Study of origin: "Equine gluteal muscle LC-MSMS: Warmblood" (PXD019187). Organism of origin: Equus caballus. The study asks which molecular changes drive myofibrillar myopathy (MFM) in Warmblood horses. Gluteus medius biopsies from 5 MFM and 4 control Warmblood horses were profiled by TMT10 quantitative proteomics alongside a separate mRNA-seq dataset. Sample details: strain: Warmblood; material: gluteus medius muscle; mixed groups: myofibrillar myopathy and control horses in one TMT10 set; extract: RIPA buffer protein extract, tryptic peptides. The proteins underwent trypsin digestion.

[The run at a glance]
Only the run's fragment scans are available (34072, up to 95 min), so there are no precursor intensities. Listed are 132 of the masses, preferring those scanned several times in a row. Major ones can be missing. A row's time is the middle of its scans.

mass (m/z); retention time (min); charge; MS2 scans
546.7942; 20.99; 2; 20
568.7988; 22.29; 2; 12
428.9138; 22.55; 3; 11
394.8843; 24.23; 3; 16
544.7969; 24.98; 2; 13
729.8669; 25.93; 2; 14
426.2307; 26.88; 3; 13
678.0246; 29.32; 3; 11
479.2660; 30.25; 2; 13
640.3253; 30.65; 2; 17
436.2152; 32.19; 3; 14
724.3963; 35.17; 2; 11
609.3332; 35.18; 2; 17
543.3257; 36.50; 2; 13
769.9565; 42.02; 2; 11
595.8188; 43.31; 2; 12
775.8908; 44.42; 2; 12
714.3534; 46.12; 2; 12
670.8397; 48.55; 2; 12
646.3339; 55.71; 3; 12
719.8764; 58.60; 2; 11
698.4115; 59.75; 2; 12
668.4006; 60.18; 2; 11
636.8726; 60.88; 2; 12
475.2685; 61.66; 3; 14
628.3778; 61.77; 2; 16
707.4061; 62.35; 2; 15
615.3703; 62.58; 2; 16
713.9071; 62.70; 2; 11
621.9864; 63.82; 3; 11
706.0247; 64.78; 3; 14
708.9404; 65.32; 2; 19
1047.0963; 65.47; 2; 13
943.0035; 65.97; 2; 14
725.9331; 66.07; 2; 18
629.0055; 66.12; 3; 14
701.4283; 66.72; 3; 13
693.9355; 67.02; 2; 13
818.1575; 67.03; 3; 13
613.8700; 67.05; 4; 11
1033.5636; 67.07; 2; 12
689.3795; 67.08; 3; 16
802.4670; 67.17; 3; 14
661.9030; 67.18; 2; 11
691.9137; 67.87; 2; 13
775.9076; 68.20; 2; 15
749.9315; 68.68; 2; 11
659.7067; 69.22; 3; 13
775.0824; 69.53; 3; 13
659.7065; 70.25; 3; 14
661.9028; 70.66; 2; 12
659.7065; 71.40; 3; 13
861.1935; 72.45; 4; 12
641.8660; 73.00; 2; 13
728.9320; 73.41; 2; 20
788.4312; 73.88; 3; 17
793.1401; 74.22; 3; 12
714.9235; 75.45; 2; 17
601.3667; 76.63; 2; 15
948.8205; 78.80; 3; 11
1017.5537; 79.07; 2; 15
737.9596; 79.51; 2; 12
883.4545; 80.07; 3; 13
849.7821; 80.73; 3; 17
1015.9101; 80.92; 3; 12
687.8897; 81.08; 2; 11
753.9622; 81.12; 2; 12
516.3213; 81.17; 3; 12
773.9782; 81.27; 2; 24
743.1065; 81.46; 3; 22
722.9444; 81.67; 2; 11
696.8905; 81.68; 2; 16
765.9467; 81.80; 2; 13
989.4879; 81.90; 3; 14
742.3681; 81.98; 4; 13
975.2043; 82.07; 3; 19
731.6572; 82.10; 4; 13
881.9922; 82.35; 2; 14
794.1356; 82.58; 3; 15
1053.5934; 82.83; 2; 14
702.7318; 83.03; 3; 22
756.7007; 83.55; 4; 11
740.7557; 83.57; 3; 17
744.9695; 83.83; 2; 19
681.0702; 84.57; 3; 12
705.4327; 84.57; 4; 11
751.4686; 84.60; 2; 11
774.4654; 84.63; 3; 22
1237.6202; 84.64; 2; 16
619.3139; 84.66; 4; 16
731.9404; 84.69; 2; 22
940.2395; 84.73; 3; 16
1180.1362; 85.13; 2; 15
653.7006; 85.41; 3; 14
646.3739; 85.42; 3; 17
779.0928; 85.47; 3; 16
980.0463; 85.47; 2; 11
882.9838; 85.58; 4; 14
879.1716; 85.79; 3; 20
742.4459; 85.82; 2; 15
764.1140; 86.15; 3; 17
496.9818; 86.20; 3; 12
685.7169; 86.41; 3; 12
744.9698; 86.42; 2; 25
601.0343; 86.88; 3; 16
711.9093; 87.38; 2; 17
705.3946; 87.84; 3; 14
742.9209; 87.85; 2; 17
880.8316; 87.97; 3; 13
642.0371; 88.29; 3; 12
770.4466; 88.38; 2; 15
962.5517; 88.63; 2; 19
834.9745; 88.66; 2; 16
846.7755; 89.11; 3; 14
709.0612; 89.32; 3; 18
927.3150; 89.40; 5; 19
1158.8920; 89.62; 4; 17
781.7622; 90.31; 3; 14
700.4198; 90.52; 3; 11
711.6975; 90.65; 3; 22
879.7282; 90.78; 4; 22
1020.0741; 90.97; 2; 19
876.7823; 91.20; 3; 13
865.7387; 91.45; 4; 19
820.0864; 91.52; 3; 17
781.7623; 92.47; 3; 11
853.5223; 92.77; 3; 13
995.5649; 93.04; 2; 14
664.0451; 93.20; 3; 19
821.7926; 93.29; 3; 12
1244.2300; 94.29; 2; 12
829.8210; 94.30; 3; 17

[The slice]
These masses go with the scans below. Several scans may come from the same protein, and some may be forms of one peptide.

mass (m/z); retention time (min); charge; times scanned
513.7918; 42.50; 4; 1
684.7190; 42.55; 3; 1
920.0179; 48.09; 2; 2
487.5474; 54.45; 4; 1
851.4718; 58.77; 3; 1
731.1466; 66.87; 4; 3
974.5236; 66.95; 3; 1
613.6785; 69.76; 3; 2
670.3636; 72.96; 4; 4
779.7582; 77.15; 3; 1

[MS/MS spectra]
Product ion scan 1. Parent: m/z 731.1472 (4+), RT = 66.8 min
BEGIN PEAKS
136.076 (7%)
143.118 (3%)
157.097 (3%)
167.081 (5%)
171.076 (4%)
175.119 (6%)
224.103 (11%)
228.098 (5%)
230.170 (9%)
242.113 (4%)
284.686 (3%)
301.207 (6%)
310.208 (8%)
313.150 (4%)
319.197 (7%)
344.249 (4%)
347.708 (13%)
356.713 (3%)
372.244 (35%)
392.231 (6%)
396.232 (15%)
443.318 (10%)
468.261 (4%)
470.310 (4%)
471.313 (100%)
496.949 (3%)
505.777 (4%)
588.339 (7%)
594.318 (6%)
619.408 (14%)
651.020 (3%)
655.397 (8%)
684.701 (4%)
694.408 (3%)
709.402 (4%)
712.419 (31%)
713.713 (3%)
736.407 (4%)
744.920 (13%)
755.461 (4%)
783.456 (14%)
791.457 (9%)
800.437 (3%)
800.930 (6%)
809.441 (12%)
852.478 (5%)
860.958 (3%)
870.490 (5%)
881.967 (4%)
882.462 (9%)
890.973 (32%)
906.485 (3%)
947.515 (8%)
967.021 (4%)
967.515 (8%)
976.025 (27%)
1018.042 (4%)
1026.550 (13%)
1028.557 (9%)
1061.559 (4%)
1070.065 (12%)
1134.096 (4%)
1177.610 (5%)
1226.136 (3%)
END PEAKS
Peak identities:
  136.076 immonium Y
  175.119 y1
  224.103 internal PSG-H2O
  230.170 cleaved tag
  242.113 internal PSG
  301.207 b1
  310.208 y3^2
  313.150 internal PSGA
  344.249 a2
  372.244 b2
  396.232 y5^2
  443.318 a3
  471.313 b3
  496.949 y11^3
  588.339 y8^2
  594.318 y13^3
  619.408 y3
  651.020 y15^3
  655.397 b5
  684.701 y16^3
  694.408 b6-H2O
  709.402 y10^2
  712.419 b6
  713.713 y17^3
  736.407 y11-NH3^2
  744.920 y11^2
  755.461 a7
  783.456 b7
  791.457 y5
  800.437 y12-H2O^2
  800.930 y12-NH3^2
  809.441 y12^2
  852.478 b8-H2O
  870.490 b8
  881.967 y13-H2O^2
  882.462 y13-NH3^2
  890.973 y13^2
  906.485 y6
  947.515 y14^2
  967.021 y15-H2O^2
  967.515 y15-NH3^2
  976.025 y15^2
  1018.042 y16-NH3^2
  1026.550 y16^2
  1028.557 b10
  1061.559 y17-NH3^2
  1070.065 y17^2
  1134.096 y19^2
  1177.610 y20^2
  1226.136 y21^2
ID: (tmt)-AAVPSGASTGIYEALELRDGDK(tmt)SR
Posterior probability: 0.99
Close rivals: nothing close

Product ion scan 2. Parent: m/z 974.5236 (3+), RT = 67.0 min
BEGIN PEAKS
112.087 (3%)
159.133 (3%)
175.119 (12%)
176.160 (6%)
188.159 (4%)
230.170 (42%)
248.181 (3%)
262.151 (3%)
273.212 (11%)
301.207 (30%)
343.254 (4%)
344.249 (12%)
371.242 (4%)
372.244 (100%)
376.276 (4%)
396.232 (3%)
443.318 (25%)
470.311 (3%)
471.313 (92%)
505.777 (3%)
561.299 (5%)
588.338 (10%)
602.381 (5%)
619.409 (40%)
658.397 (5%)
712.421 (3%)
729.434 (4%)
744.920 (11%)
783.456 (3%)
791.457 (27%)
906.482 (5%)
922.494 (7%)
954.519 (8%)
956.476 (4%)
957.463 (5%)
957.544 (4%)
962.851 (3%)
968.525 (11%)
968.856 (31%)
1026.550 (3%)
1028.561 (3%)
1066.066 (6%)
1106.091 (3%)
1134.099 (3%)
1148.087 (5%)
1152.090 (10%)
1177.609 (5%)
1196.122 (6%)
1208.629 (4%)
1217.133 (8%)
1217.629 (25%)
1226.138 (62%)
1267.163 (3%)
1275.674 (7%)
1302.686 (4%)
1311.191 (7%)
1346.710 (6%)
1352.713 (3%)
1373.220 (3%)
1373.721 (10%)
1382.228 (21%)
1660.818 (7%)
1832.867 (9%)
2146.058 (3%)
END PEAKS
The same neutral mass as scan 1, in a different charge state and at about the same time. The peaks in common include that scan's y5^2, y6, y8^2, y11^2, y16^2, y19^2, y20^2 and y21^2.
Peak identities:
  112.087 immonium R-NH3
  175.119 y1
  230.170 cleaved tag
  262.151 y2
  273.212 a1
  301.207 b1
  344.249 a2
  372.244 b2
  396.232 y5^2
  443.318 a3
  471.313 b3
  588.338 y8^2
  602.381 y3-NH3
  619.409 y3
  712.421 b6
  744.920 y11^2
  783.456 b7
  791.457 y5
  906.482 y6
  968.525 parent-H2O^3
  968.856 parent-NH3^3
  1026.550 y16^2
  1028.561 b10
  1066.066 b19^2
  1134.099 y19^2
  1152.090 b21^2
  1177.609 y20^2
  1217.133 y21-H2O^2
  1217.629 y21-NH3^2
  1226.138 y21^2
  1267.163 y22-NH3^2
  1275.674 y22^2
  1302.686 y23-NH3^2
  1311.191 y23^2
ID: (tmt)-AAVPSGASTGIYEALELRDGDK(tmt)SR
Posterior probability: 0.99
Close rivals: nothing close

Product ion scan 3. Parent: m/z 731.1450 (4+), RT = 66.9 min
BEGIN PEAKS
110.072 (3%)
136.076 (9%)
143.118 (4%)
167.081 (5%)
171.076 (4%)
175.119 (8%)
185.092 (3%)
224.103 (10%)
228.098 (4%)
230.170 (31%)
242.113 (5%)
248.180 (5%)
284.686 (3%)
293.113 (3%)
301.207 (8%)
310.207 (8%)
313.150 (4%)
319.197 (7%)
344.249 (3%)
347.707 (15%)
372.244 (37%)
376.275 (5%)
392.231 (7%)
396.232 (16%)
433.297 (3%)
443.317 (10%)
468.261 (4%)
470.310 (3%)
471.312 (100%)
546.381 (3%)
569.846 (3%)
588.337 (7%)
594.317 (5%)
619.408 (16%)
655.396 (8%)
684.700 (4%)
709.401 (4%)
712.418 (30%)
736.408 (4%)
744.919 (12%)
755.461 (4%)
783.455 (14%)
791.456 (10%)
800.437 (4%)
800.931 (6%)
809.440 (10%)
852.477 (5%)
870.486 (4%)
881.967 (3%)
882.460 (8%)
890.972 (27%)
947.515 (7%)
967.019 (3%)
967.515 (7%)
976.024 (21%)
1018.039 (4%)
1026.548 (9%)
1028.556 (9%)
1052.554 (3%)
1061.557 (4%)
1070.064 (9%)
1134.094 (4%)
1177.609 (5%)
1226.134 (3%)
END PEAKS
Same neutral mass as scan 2, at another charge and at about the same time. Shared peaks include scan 2's y5, y5^2, y8^2, y11^2, y16^2, y19^2, y20^2 and y21^2.
Peak identities:
  136.076 immonium Y
  167.081 internal PS-H2O
  175.119 y1
  185.092 internal PS
  224.103 internal PSG-H2O
  230.170 cleaved tag
  242.113 internal PSG
  293.113 internal YE
  301.207 b1
  310.207 y3^2
  313.150 internal PSGA
  344.249 a2
  372.244 b2
  396.232 y5^2
  443.317 a3
  471.312 b3
  588.337 y8^2
  594.317 y13^3
  619.408 y3
  655.396 b5
  684.700 y16^3
  709.401 y10^2
  712.418 b6
  736.408 y11-NH3^2
  744.919 y11^2
  755.461 a7
  783.455 b7
  791.456 y5
  800.437 y12-H2O^2
  800.931 y12-NH3^2
  809.440 y12^2
  852.477 b8-H2O
  870.486 b8
  881.967 y13-H2O^2
  882.460 y13-NH3^2
  890.972 y13^2
  947.515 y14^2
  967.019 y15-H2O^2
  967.515 y15-NH3^2
  976.024 y15^2
  1018.039 y16-NH3^2
  1026.548 y16^2
  1028.556 b10
  1061.557 y17-NH3^2
  1070.064 y17^2
  1134.094 y19^2
  1177.609 y20^2
  1226.134 y21^2
ID: (tmt)-AAVPSGASTGIYEALELRDGDK(tmt)SR
Posterior probability: 0.99
Close rivals: nothing close

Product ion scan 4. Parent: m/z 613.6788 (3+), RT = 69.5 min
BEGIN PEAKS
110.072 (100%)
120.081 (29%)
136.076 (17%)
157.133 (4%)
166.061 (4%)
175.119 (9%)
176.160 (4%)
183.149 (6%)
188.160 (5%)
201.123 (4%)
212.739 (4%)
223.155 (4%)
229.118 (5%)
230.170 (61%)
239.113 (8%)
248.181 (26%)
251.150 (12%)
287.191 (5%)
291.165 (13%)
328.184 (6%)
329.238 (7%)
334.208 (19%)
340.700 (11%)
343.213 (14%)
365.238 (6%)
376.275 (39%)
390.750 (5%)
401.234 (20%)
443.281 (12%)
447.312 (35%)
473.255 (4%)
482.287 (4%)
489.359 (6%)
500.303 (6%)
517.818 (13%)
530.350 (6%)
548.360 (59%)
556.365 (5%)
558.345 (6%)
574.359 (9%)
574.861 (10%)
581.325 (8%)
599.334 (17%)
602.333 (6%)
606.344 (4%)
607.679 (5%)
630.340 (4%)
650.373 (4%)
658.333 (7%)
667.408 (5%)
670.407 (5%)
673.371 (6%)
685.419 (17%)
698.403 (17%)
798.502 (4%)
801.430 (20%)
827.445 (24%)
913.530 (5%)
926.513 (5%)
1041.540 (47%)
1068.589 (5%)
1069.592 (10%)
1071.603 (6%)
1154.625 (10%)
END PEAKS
Peak identities:
  110.072 immonium H
  201.123 internal TV
  223.155 internal LH-CO
  229.118 internal VE
  230.170 cleaved tag
  239.113 internal HT
  251.150 internal LH
  287.191 b1
  328.184 internal VEV
  334.208 y4-H2O^2
  343.213 y4^2
  376.275 y1
  390.750 y5-H2O^2
  401.234 b2
  447.312 y2
  530.350 y3-H2O
  548.360 y3
  581.325 b4-H2O
  599.334 b4
  607.679 parent-H2O^3
  667.408 y4-H2O
  670.407 a5
  685.419 y4
  698.403 b5
  798.502 y5
  827.445 b6
  913.530 y6
  926.513 b7
  1041.540 b8
  1154.625 b9
ID: (tmt)-GNPTVEVDLHTAK(tmt)
Posterior probability: 0.99
Close rivals: nothing close

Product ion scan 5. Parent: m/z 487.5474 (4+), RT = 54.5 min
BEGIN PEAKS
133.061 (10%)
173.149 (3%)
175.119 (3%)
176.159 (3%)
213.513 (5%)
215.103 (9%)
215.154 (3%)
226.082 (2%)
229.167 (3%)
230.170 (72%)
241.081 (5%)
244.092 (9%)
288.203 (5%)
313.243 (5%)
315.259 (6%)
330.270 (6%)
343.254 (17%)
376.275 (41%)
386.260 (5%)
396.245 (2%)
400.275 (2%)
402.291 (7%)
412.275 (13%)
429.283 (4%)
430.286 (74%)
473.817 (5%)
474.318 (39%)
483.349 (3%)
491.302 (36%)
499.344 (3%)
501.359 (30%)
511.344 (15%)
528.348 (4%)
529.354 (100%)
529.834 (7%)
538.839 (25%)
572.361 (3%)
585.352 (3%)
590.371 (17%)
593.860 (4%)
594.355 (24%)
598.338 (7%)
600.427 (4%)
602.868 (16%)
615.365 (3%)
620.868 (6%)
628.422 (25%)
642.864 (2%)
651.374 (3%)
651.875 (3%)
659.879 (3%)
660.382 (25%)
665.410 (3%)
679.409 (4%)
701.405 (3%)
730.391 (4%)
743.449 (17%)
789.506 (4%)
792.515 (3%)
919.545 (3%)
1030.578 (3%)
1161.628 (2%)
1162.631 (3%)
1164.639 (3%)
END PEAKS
Peak identities:
  215.103 internal VD
  230.170 cleaved tag
  244.092 internal DQ
  315.259 a1
  343.254 b1
  376.275 y1
  402.291 a2
  412.275 b2-H2O
  430.286 b2
  474.318 y4^2
  491.302 y2
  501.359 a3
  511.344 b3-H2O
  529.354 b3
  529.834 y5-H2O^2
  538.839 y5^2
  572.361 y3-H2O
  590.371 y3
  593.860 y6-H2O^2
  594.355 y6-NH3^2
  600.427 a4
  602.868 y6^2
  615.365 internal QEK(tmt)
  628.422 b4
  651.374 y7-H2O^2
  651.875 y7-NH3^2
  660.382 y7^2
  679.409 b8^2
  701.405 y8-NH3^2
  730.391 internal DQEK(tmt)
  743.449 b5
ID: (tmt)-LSVVDQEK(tmt)VDK(tmt)
Posterior probability: 0.99
Close rivals: nothing close

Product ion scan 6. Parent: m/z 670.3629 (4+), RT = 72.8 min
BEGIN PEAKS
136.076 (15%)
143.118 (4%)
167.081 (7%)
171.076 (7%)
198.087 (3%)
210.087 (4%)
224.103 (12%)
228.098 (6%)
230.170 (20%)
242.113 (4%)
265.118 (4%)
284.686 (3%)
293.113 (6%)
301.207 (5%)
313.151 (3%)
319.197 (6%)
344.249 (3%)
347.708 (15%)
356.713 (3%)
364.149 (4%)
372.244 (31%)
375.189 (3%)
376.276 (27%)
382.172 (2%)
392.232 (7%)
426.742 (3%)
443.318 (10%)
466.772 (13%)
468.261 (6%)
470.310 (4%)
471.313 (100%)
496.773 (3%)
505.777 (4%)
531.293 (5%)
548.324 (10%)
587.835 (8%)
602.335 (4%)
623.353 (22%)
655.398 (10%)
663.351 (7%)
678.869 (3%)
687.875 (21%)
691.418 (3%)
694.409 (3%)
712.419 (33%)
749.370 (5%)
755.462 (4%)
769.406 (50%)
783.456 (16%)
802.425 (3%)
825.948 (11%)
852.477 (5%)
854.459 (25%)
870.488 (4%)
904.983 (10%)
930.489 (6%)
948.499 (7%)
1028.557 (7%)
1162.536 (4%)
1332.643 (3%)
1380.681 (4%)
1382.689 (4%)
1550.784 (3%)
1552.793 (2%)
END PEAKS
Compared with scan 2, this peptide measures about 243.13 Da lighter. Recurring here: that scan's b1, b2, b3, b6, b7 and b10. Shifted by that mass, divided by the ion's charge: that scan's y3 to 376.276 (y1 here), y5 to 548.324 (y3 here), y6 to 663.351 (y4 here), y8^2 to 466.772 (y6^2 here), y11^2 to 623.353 (y9^2 here).
Peak identities:
  136.076 immonium Y
  224.103 internal PSG-H2O
  230.170 cleaved tag
  242.113 internal PSG
  265.118 internal YE-CO
  293.113 internal YE
  301.207 b1
  313.151 internal PSGA
  344.249 a2
  364.149 internal YEA
  372.244 b2
  376.276 y1
  443.318 a3
  466.772 y6^2
  471.313 b3
  531.293 y7^2
  548.324 y3
  587.835 y8^2
  623.353 y9^2
  655.398 b5
  663.351 y4
  678.869 y10-H2O^2
  687.875 y10^2
  694.409 b6-H2O
  712.419 b6
  755.462 a7
  769.406 y11^2
  783.456 b7
  802.425 y5-NH3
  825.948 y12^2
  852.477 b8-H2O
  854.459 y13^2
  870.488 b8
  904.983 y14^2
  948.499 y15^2
  1028.557 b10
ID: (tmt)-AAVPSGASTGIYEALELRDGDK(tmt)
Posterior probability: 0.99
Close rivals: nothing close

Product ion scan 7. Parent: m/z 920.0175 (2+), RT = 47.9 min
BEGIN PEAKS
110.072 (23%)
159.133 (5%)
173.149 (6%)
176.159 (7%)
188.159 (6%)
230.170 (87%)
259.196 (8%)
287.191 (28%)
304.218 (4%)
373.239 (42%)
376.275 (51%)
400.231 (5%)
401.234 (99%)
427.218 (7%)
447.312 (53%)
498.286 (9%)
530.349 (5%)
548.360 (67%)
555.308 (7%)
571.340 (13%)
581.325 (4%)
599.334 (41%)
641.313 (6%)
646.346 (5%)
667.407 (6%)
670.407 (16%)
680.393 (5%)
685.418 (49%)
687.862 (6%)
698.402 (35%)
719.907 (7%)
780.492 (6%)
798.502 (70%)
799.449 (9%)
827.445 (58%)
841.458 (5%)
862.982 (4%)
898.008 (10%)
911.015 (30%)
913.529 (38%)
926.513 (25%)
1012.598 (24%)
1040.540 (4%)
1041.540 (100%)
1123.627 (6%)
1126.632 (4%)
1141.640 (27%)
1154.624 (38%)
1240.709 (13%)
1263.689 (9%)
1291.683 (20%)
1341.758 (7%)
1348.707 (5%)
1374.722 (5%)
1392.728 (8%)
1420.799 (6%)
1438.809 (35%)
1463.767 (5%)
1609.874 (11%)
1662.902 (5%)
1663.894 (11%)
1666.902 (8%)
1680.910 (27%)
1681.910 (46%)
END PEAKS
The same neutral mass as scan 4, in a different charge state, but 22 min earlier. The peaks in common include that scan's b8, b9, y1, y2, y3, y4, y5 and y6.
Peak identities:
  110.072 immonium H
  230.170 cleaved tag
  259.196 a1
  287.191 b1
  373.239 a2
  376.275 y1
  401.234 b2
  427.218 internal PTVE
  447.312 y2
  498.286 b3
  530.349 y3-H2O
  548.360 y3
  571.340 a4
  581.325 b4-H2O
  599.334 b4
  641.313 internal PTVEVD
  646.346 b10^2
  667.407 y4-H2O
  670.407 a5
  680.393 b5-H2O
  685.418 y4
  687.862 b11-H2O^2
  698.402 b5
  719.907 y11^2
  780.492 y5-H2O
  798.502 y5
  799.449 a6
  827.445 b6
  911.015 parent-H2O^2
  913.529 y6
  926.513 b7
  1012.598 y7
  1041.540 b8
  1123.627 y8-H2O
  1126.632 a9
  1141.640 y8
  1154.624 b9
  1240.709 y9
  1263.689 a10
  1291.683 b10
  1341.758 y10
  1374.722 b11-H2O
  1392.728 b11
  1420.799 y11-H2O
  1438.809 y11
  1463.767 b12
ID: (tmt)-GNPTVEVDLHTAK(tmt)
Posterior probability: 0.99
Close rivals: nothing close

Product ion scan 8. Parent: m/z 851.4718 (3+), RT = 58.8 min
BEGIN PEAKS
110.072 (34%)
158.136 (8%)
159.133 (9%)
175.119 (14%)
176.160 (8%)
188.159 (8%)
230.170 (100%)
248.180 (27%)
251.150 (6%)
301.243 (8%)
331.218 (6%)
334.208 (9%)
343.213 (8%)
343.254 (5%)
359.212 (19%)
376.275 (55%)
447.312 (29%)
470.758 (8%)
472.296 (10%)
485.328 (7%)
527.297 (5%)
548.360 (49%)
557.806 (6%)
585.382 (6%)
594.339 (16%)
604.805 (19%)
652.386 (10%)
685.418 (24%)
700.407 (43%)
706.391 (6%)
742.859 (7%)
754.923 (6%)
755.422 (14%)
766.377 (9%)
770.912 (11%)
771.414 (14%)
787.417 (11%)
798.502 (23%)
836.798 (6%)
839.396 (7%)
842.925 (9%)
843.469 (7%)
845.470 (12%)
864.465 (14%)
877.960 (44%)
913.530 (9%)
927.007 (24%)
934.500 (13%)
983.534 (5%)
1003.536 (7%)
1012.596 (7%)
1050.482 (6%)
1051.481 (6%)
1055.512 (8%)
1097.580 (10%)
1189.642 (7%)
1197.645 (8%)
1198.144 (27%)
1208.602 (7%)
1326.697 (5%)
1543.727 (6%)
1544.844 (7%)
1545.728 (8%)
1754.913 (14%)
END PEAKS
Against scan 7, the neutral mass is about 713.37 Da heavier. The peaks in common include that scan's y1, y2, y3, y4, y5, y6 and y7. Shifted by that mass: scan 7's b8 to 1754.913 (b14 here).
Peak identities:
  110.072 immonium H
  230.170 cleaved tag
  251.150 internal LH
  331.218 a1
  334.208 y4-H2O^2
  343.213 y4^2
  359.212 b1
  376.275 y1
  447.312 y2
  472.296 b2
  548.360 y3
  557.806 b8^2
  585.382 b3
  685.418 y4
  700.407 b4
  706.391 b11^2
  770.912 b12^2
  771.414 b12^2+i
  798.502 y5
  845.470 parent-H2O^3
  877.960 b14^2
  913.530 y6
  927.007 y15^2
  934.500 b15^2
  983.534 b7-NH3
  1012.596 y7
  1097.580 b8-NH3
  1754.913 b14
ID: (tmt)-EILDSRGNPTVEVDLHTAK(tmt)
Posterior probability: 0.99
Close rivals: nothing close

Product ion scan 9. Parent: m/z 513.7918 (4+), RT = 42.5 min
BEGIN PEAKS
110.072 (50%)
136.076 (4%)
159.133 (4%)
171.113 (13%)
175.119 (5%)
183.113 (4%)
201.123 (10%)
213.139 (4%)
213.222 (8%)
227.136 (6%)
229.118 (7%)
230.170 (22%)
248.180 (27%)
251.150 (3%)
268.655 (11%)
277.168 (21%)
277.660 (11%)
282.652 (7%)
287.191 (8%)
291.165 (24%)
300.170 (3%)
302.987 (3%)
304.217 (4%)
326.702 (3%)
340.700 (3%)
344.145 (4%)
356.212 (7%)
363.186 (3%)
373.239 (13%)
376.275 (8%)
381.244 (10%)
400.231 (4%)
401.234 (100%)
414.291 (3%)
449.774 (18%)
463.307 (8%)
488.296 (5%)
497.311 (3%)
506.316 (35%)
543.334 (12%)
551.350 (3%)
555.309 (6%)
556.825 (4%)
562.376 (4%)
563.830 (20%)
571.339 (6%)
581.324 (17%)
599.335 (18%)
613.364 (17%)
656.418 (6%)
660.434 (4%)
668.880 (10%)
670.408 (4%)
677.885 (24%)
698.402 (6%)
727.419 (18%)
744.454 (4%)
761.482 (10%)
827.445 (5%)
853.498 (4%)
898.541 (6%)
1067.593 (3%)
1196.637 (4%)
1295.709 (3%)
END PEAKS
Compared with scan 7, the neutral mass is about 213.12 Da heavier. Recurring here: that scan's b1, b2, b4, b5 and b6. Moved by the same mass: that scan's y2 to 660.434 (y4 here), y3 to 761.482 (y5 here), y4 to 898.541 (y6 here).
Peak identities:
  110.072 immonium H
  175.119 y1
  183.113 internal TV-H2O
  201.123 internal TV
  229.118 internal VE
  230.170 cleaved tag
  251.150 internal LH
  287.191 b1
  344.145 internal EVD
  373.239 a2
  381.244 y5^2
  401.234 b2
  449.774 y6^2
  497.311 y7-H2O^2
  506.316 y7^2
  563.830 y8^2
  571.339 a4
  581.324 b4-H2O
  599.335 b4
  613.364 y9^2
  660.434 y4
  668.880 y10-H2O^2
  670.408 a5
  677.885 y10^2
  698.402 b5
  727.419 y11^2
  744.454 y5-NH3
  761.482 y5
  827.445 b6
  898.541 y6
ID: (tmt)-GNPTVEVDLHTAK(tmt)GR
Posterior probability: 0.99
Close rivals: nothing close

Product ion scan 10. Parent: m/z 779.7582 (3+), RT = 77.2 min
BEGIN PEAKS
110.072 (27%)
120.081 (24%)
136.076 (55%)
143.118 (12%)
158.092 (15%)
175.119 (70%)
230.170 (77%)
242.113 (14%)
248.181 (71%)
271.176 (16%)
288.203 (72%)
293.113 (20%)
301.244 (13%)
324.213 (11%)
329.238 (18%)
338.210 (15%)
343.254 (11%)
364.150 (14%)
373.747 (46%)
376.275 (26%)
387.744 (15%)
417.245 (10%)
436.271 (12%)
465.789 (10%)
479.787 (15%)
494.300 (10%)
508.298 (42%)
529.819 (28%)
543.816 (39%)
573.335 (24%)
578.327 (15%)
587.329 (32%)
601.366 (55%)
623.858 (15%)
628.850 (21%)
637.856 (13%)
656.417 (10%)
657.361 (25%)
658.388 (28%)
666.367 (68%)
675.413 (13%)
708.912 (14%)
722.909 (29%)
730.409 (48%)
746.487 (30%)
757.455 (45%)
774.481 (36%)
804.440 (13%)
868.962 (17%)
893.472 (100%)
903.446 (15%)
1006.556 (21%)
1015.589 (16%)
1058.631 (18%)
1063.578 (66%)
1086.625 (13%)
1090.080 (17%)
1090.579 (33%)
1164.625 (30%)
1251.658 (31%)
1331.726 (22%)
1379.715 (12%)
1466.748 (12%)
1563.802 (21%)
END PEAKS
Peak identities:
  120.081 immonium F
  136.076 immonium Y
  158.092 y1-NH3
  175.119 y1
  230.170 cleaved tag
  242.113 internal PSG
  271.176 y2-NH3
  288.203 y2
  293.113 internal YE
  338.210 b4^2
  364.150 internal YEA
  387.744 b5^2
  417.245 y3
  436.271 b6^2
  479.787 b7^2
  508.298 b8^2
  543.816 b9^2
  578.327 b10-H2O^2
  587.329 b10^2
  601.366 y5
  628.850 b11-H2O^2
  637.856 b11^2
  657.361 b12-H2O^2
  658.388 b4-NH3
  666.367 b12^2
  675.413 b4
  722.909 b13^2
  730.409 y6
  746.487 a5
  757.455 b5-NH3
  774.481 b5
  804.440 b14^2
  868.962 b15^2
  893.472 y7
  1006.556 y8
  1015.589 b8
  1058.631 a9
  1063.578 y9
  1086.625 b9
  1164.625 y10
  1251.658 y11
  1331.726 b12
  1379.715 y13
  1466.748 y14
  1563.802 y15
ID: (tmt)-FRAAVPSGASTGIYEALELR
Posterior probability: 0.99
Close rivals: nothing close

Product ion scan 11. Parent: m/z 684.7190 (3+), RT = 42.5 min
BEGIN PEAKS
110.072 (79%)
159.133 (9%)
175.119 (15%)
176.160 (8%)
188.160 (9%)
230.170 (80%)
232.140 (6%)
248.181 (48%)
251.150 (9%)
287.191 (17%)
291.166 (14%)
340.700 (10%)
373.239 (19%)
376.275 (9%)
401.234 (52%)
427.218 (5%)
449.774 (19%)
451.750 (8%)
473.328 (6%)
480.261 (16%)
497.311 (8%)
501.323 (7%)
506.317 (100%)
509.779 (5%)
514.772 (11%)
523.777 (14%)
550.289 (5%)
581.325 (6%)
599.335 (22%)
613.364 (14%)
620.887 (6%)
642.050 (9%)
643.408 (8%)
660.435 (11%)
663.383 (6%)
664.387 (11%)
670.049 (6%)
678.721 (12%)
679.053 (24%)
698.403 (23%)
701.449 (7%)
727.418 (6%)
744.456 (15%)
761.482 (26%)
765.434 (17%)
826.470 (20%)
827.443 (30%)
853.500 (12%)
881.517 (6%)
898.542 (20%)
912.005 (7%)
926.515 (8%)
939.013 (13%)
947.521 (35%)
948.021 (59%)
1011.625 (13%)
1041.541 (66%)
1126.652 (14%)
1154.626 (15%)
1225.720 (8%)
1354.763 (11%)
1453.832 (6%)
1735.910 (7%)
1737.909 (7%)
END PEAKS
Same neutral mass as scan 9, at another charge and at about the same time. Shared peaks include scan 9's y1, y4, y5, y6, y6^2, y7^2, y9^2 and y11^2.
Peak identities:
  110.072 immonium H
  175.119 y1
  230.170 cleaved tag
  232.140 y2
  251.150 internal LH
  287.191 b1
  373.239 a2
  401.234 b2
  427.218 internal PTVE
  449.774 y6^2
  497.311 y7-H2O^2
  506.317 y7^2
  581.325 b4-H2O
  599.335 b4
  613.364 y9^2
  643.408 y4-NH3
  660.435 y4
  678.721 parent-H2O^3
  679.053 parent-NH3^3
  698.403 b5
  727.418 y11^2
  744.456 y5-NH3
  761.482 y5
  826.470 y13^2
  827.443 b6
  881.517 y6-NH3
  898.542 y6
  926.515 b7
  1011.625 y7
  1041.541 b8
  1126.652 y8
  1154.626 b9
  1225.720 y9
  1354.763 y10
  1453.832 y11
ID: (tmt)-GNPTVEVDLHTAK(tmt)GR
Posterior probability: 0.99
Close rivals: nothing close

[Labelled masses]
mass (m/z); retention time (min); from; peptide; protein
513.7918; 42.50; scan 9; (tmt)-GNPTVEVDLHTAK(tmt)GR; ENO3
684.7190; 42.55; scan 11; (tmt)-GNPTVEVDLHTAK(tmt)GR; ENO3
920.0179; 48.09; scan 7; (tmt)-GNPTVEVDLHTAK(tmt); ENO3
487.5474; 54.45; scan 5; (tmt)-LSVVDQEK(tmt)VDK(tmt); ENO3
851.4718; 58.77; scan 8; (tmt)-EILDSRGNPTVEVDLHTAK(tmt); ENO3
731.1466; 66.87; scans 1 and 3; (tmt)-AAVPSGASTGIYEALELRDGDK(tmt)SR; ENO3
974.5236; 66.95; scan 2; (tmt)-AAVPSGASTGIYEALELRDGDK(tmt)SR; ENO3
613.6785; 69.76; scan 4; (tmt)-GNPTVEVDLHTAK(tmt); ENO3
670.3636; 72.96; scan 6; (tmt)-AAVPSGASTGIYEALELRDGDK(tmt); ENO3
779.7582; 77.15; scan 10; (tmt)-FRAAVPSGASTGIYEALELR; ENO3

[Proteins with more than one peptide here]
- Scans 1, 2, 3, 4, 5, 6, 7, 8, 9, 10 and 11: 7 peptides of Beta-enolase (ENO3, F7C959). These scans cover residues 24-70 and 96-106 of its 448 residues.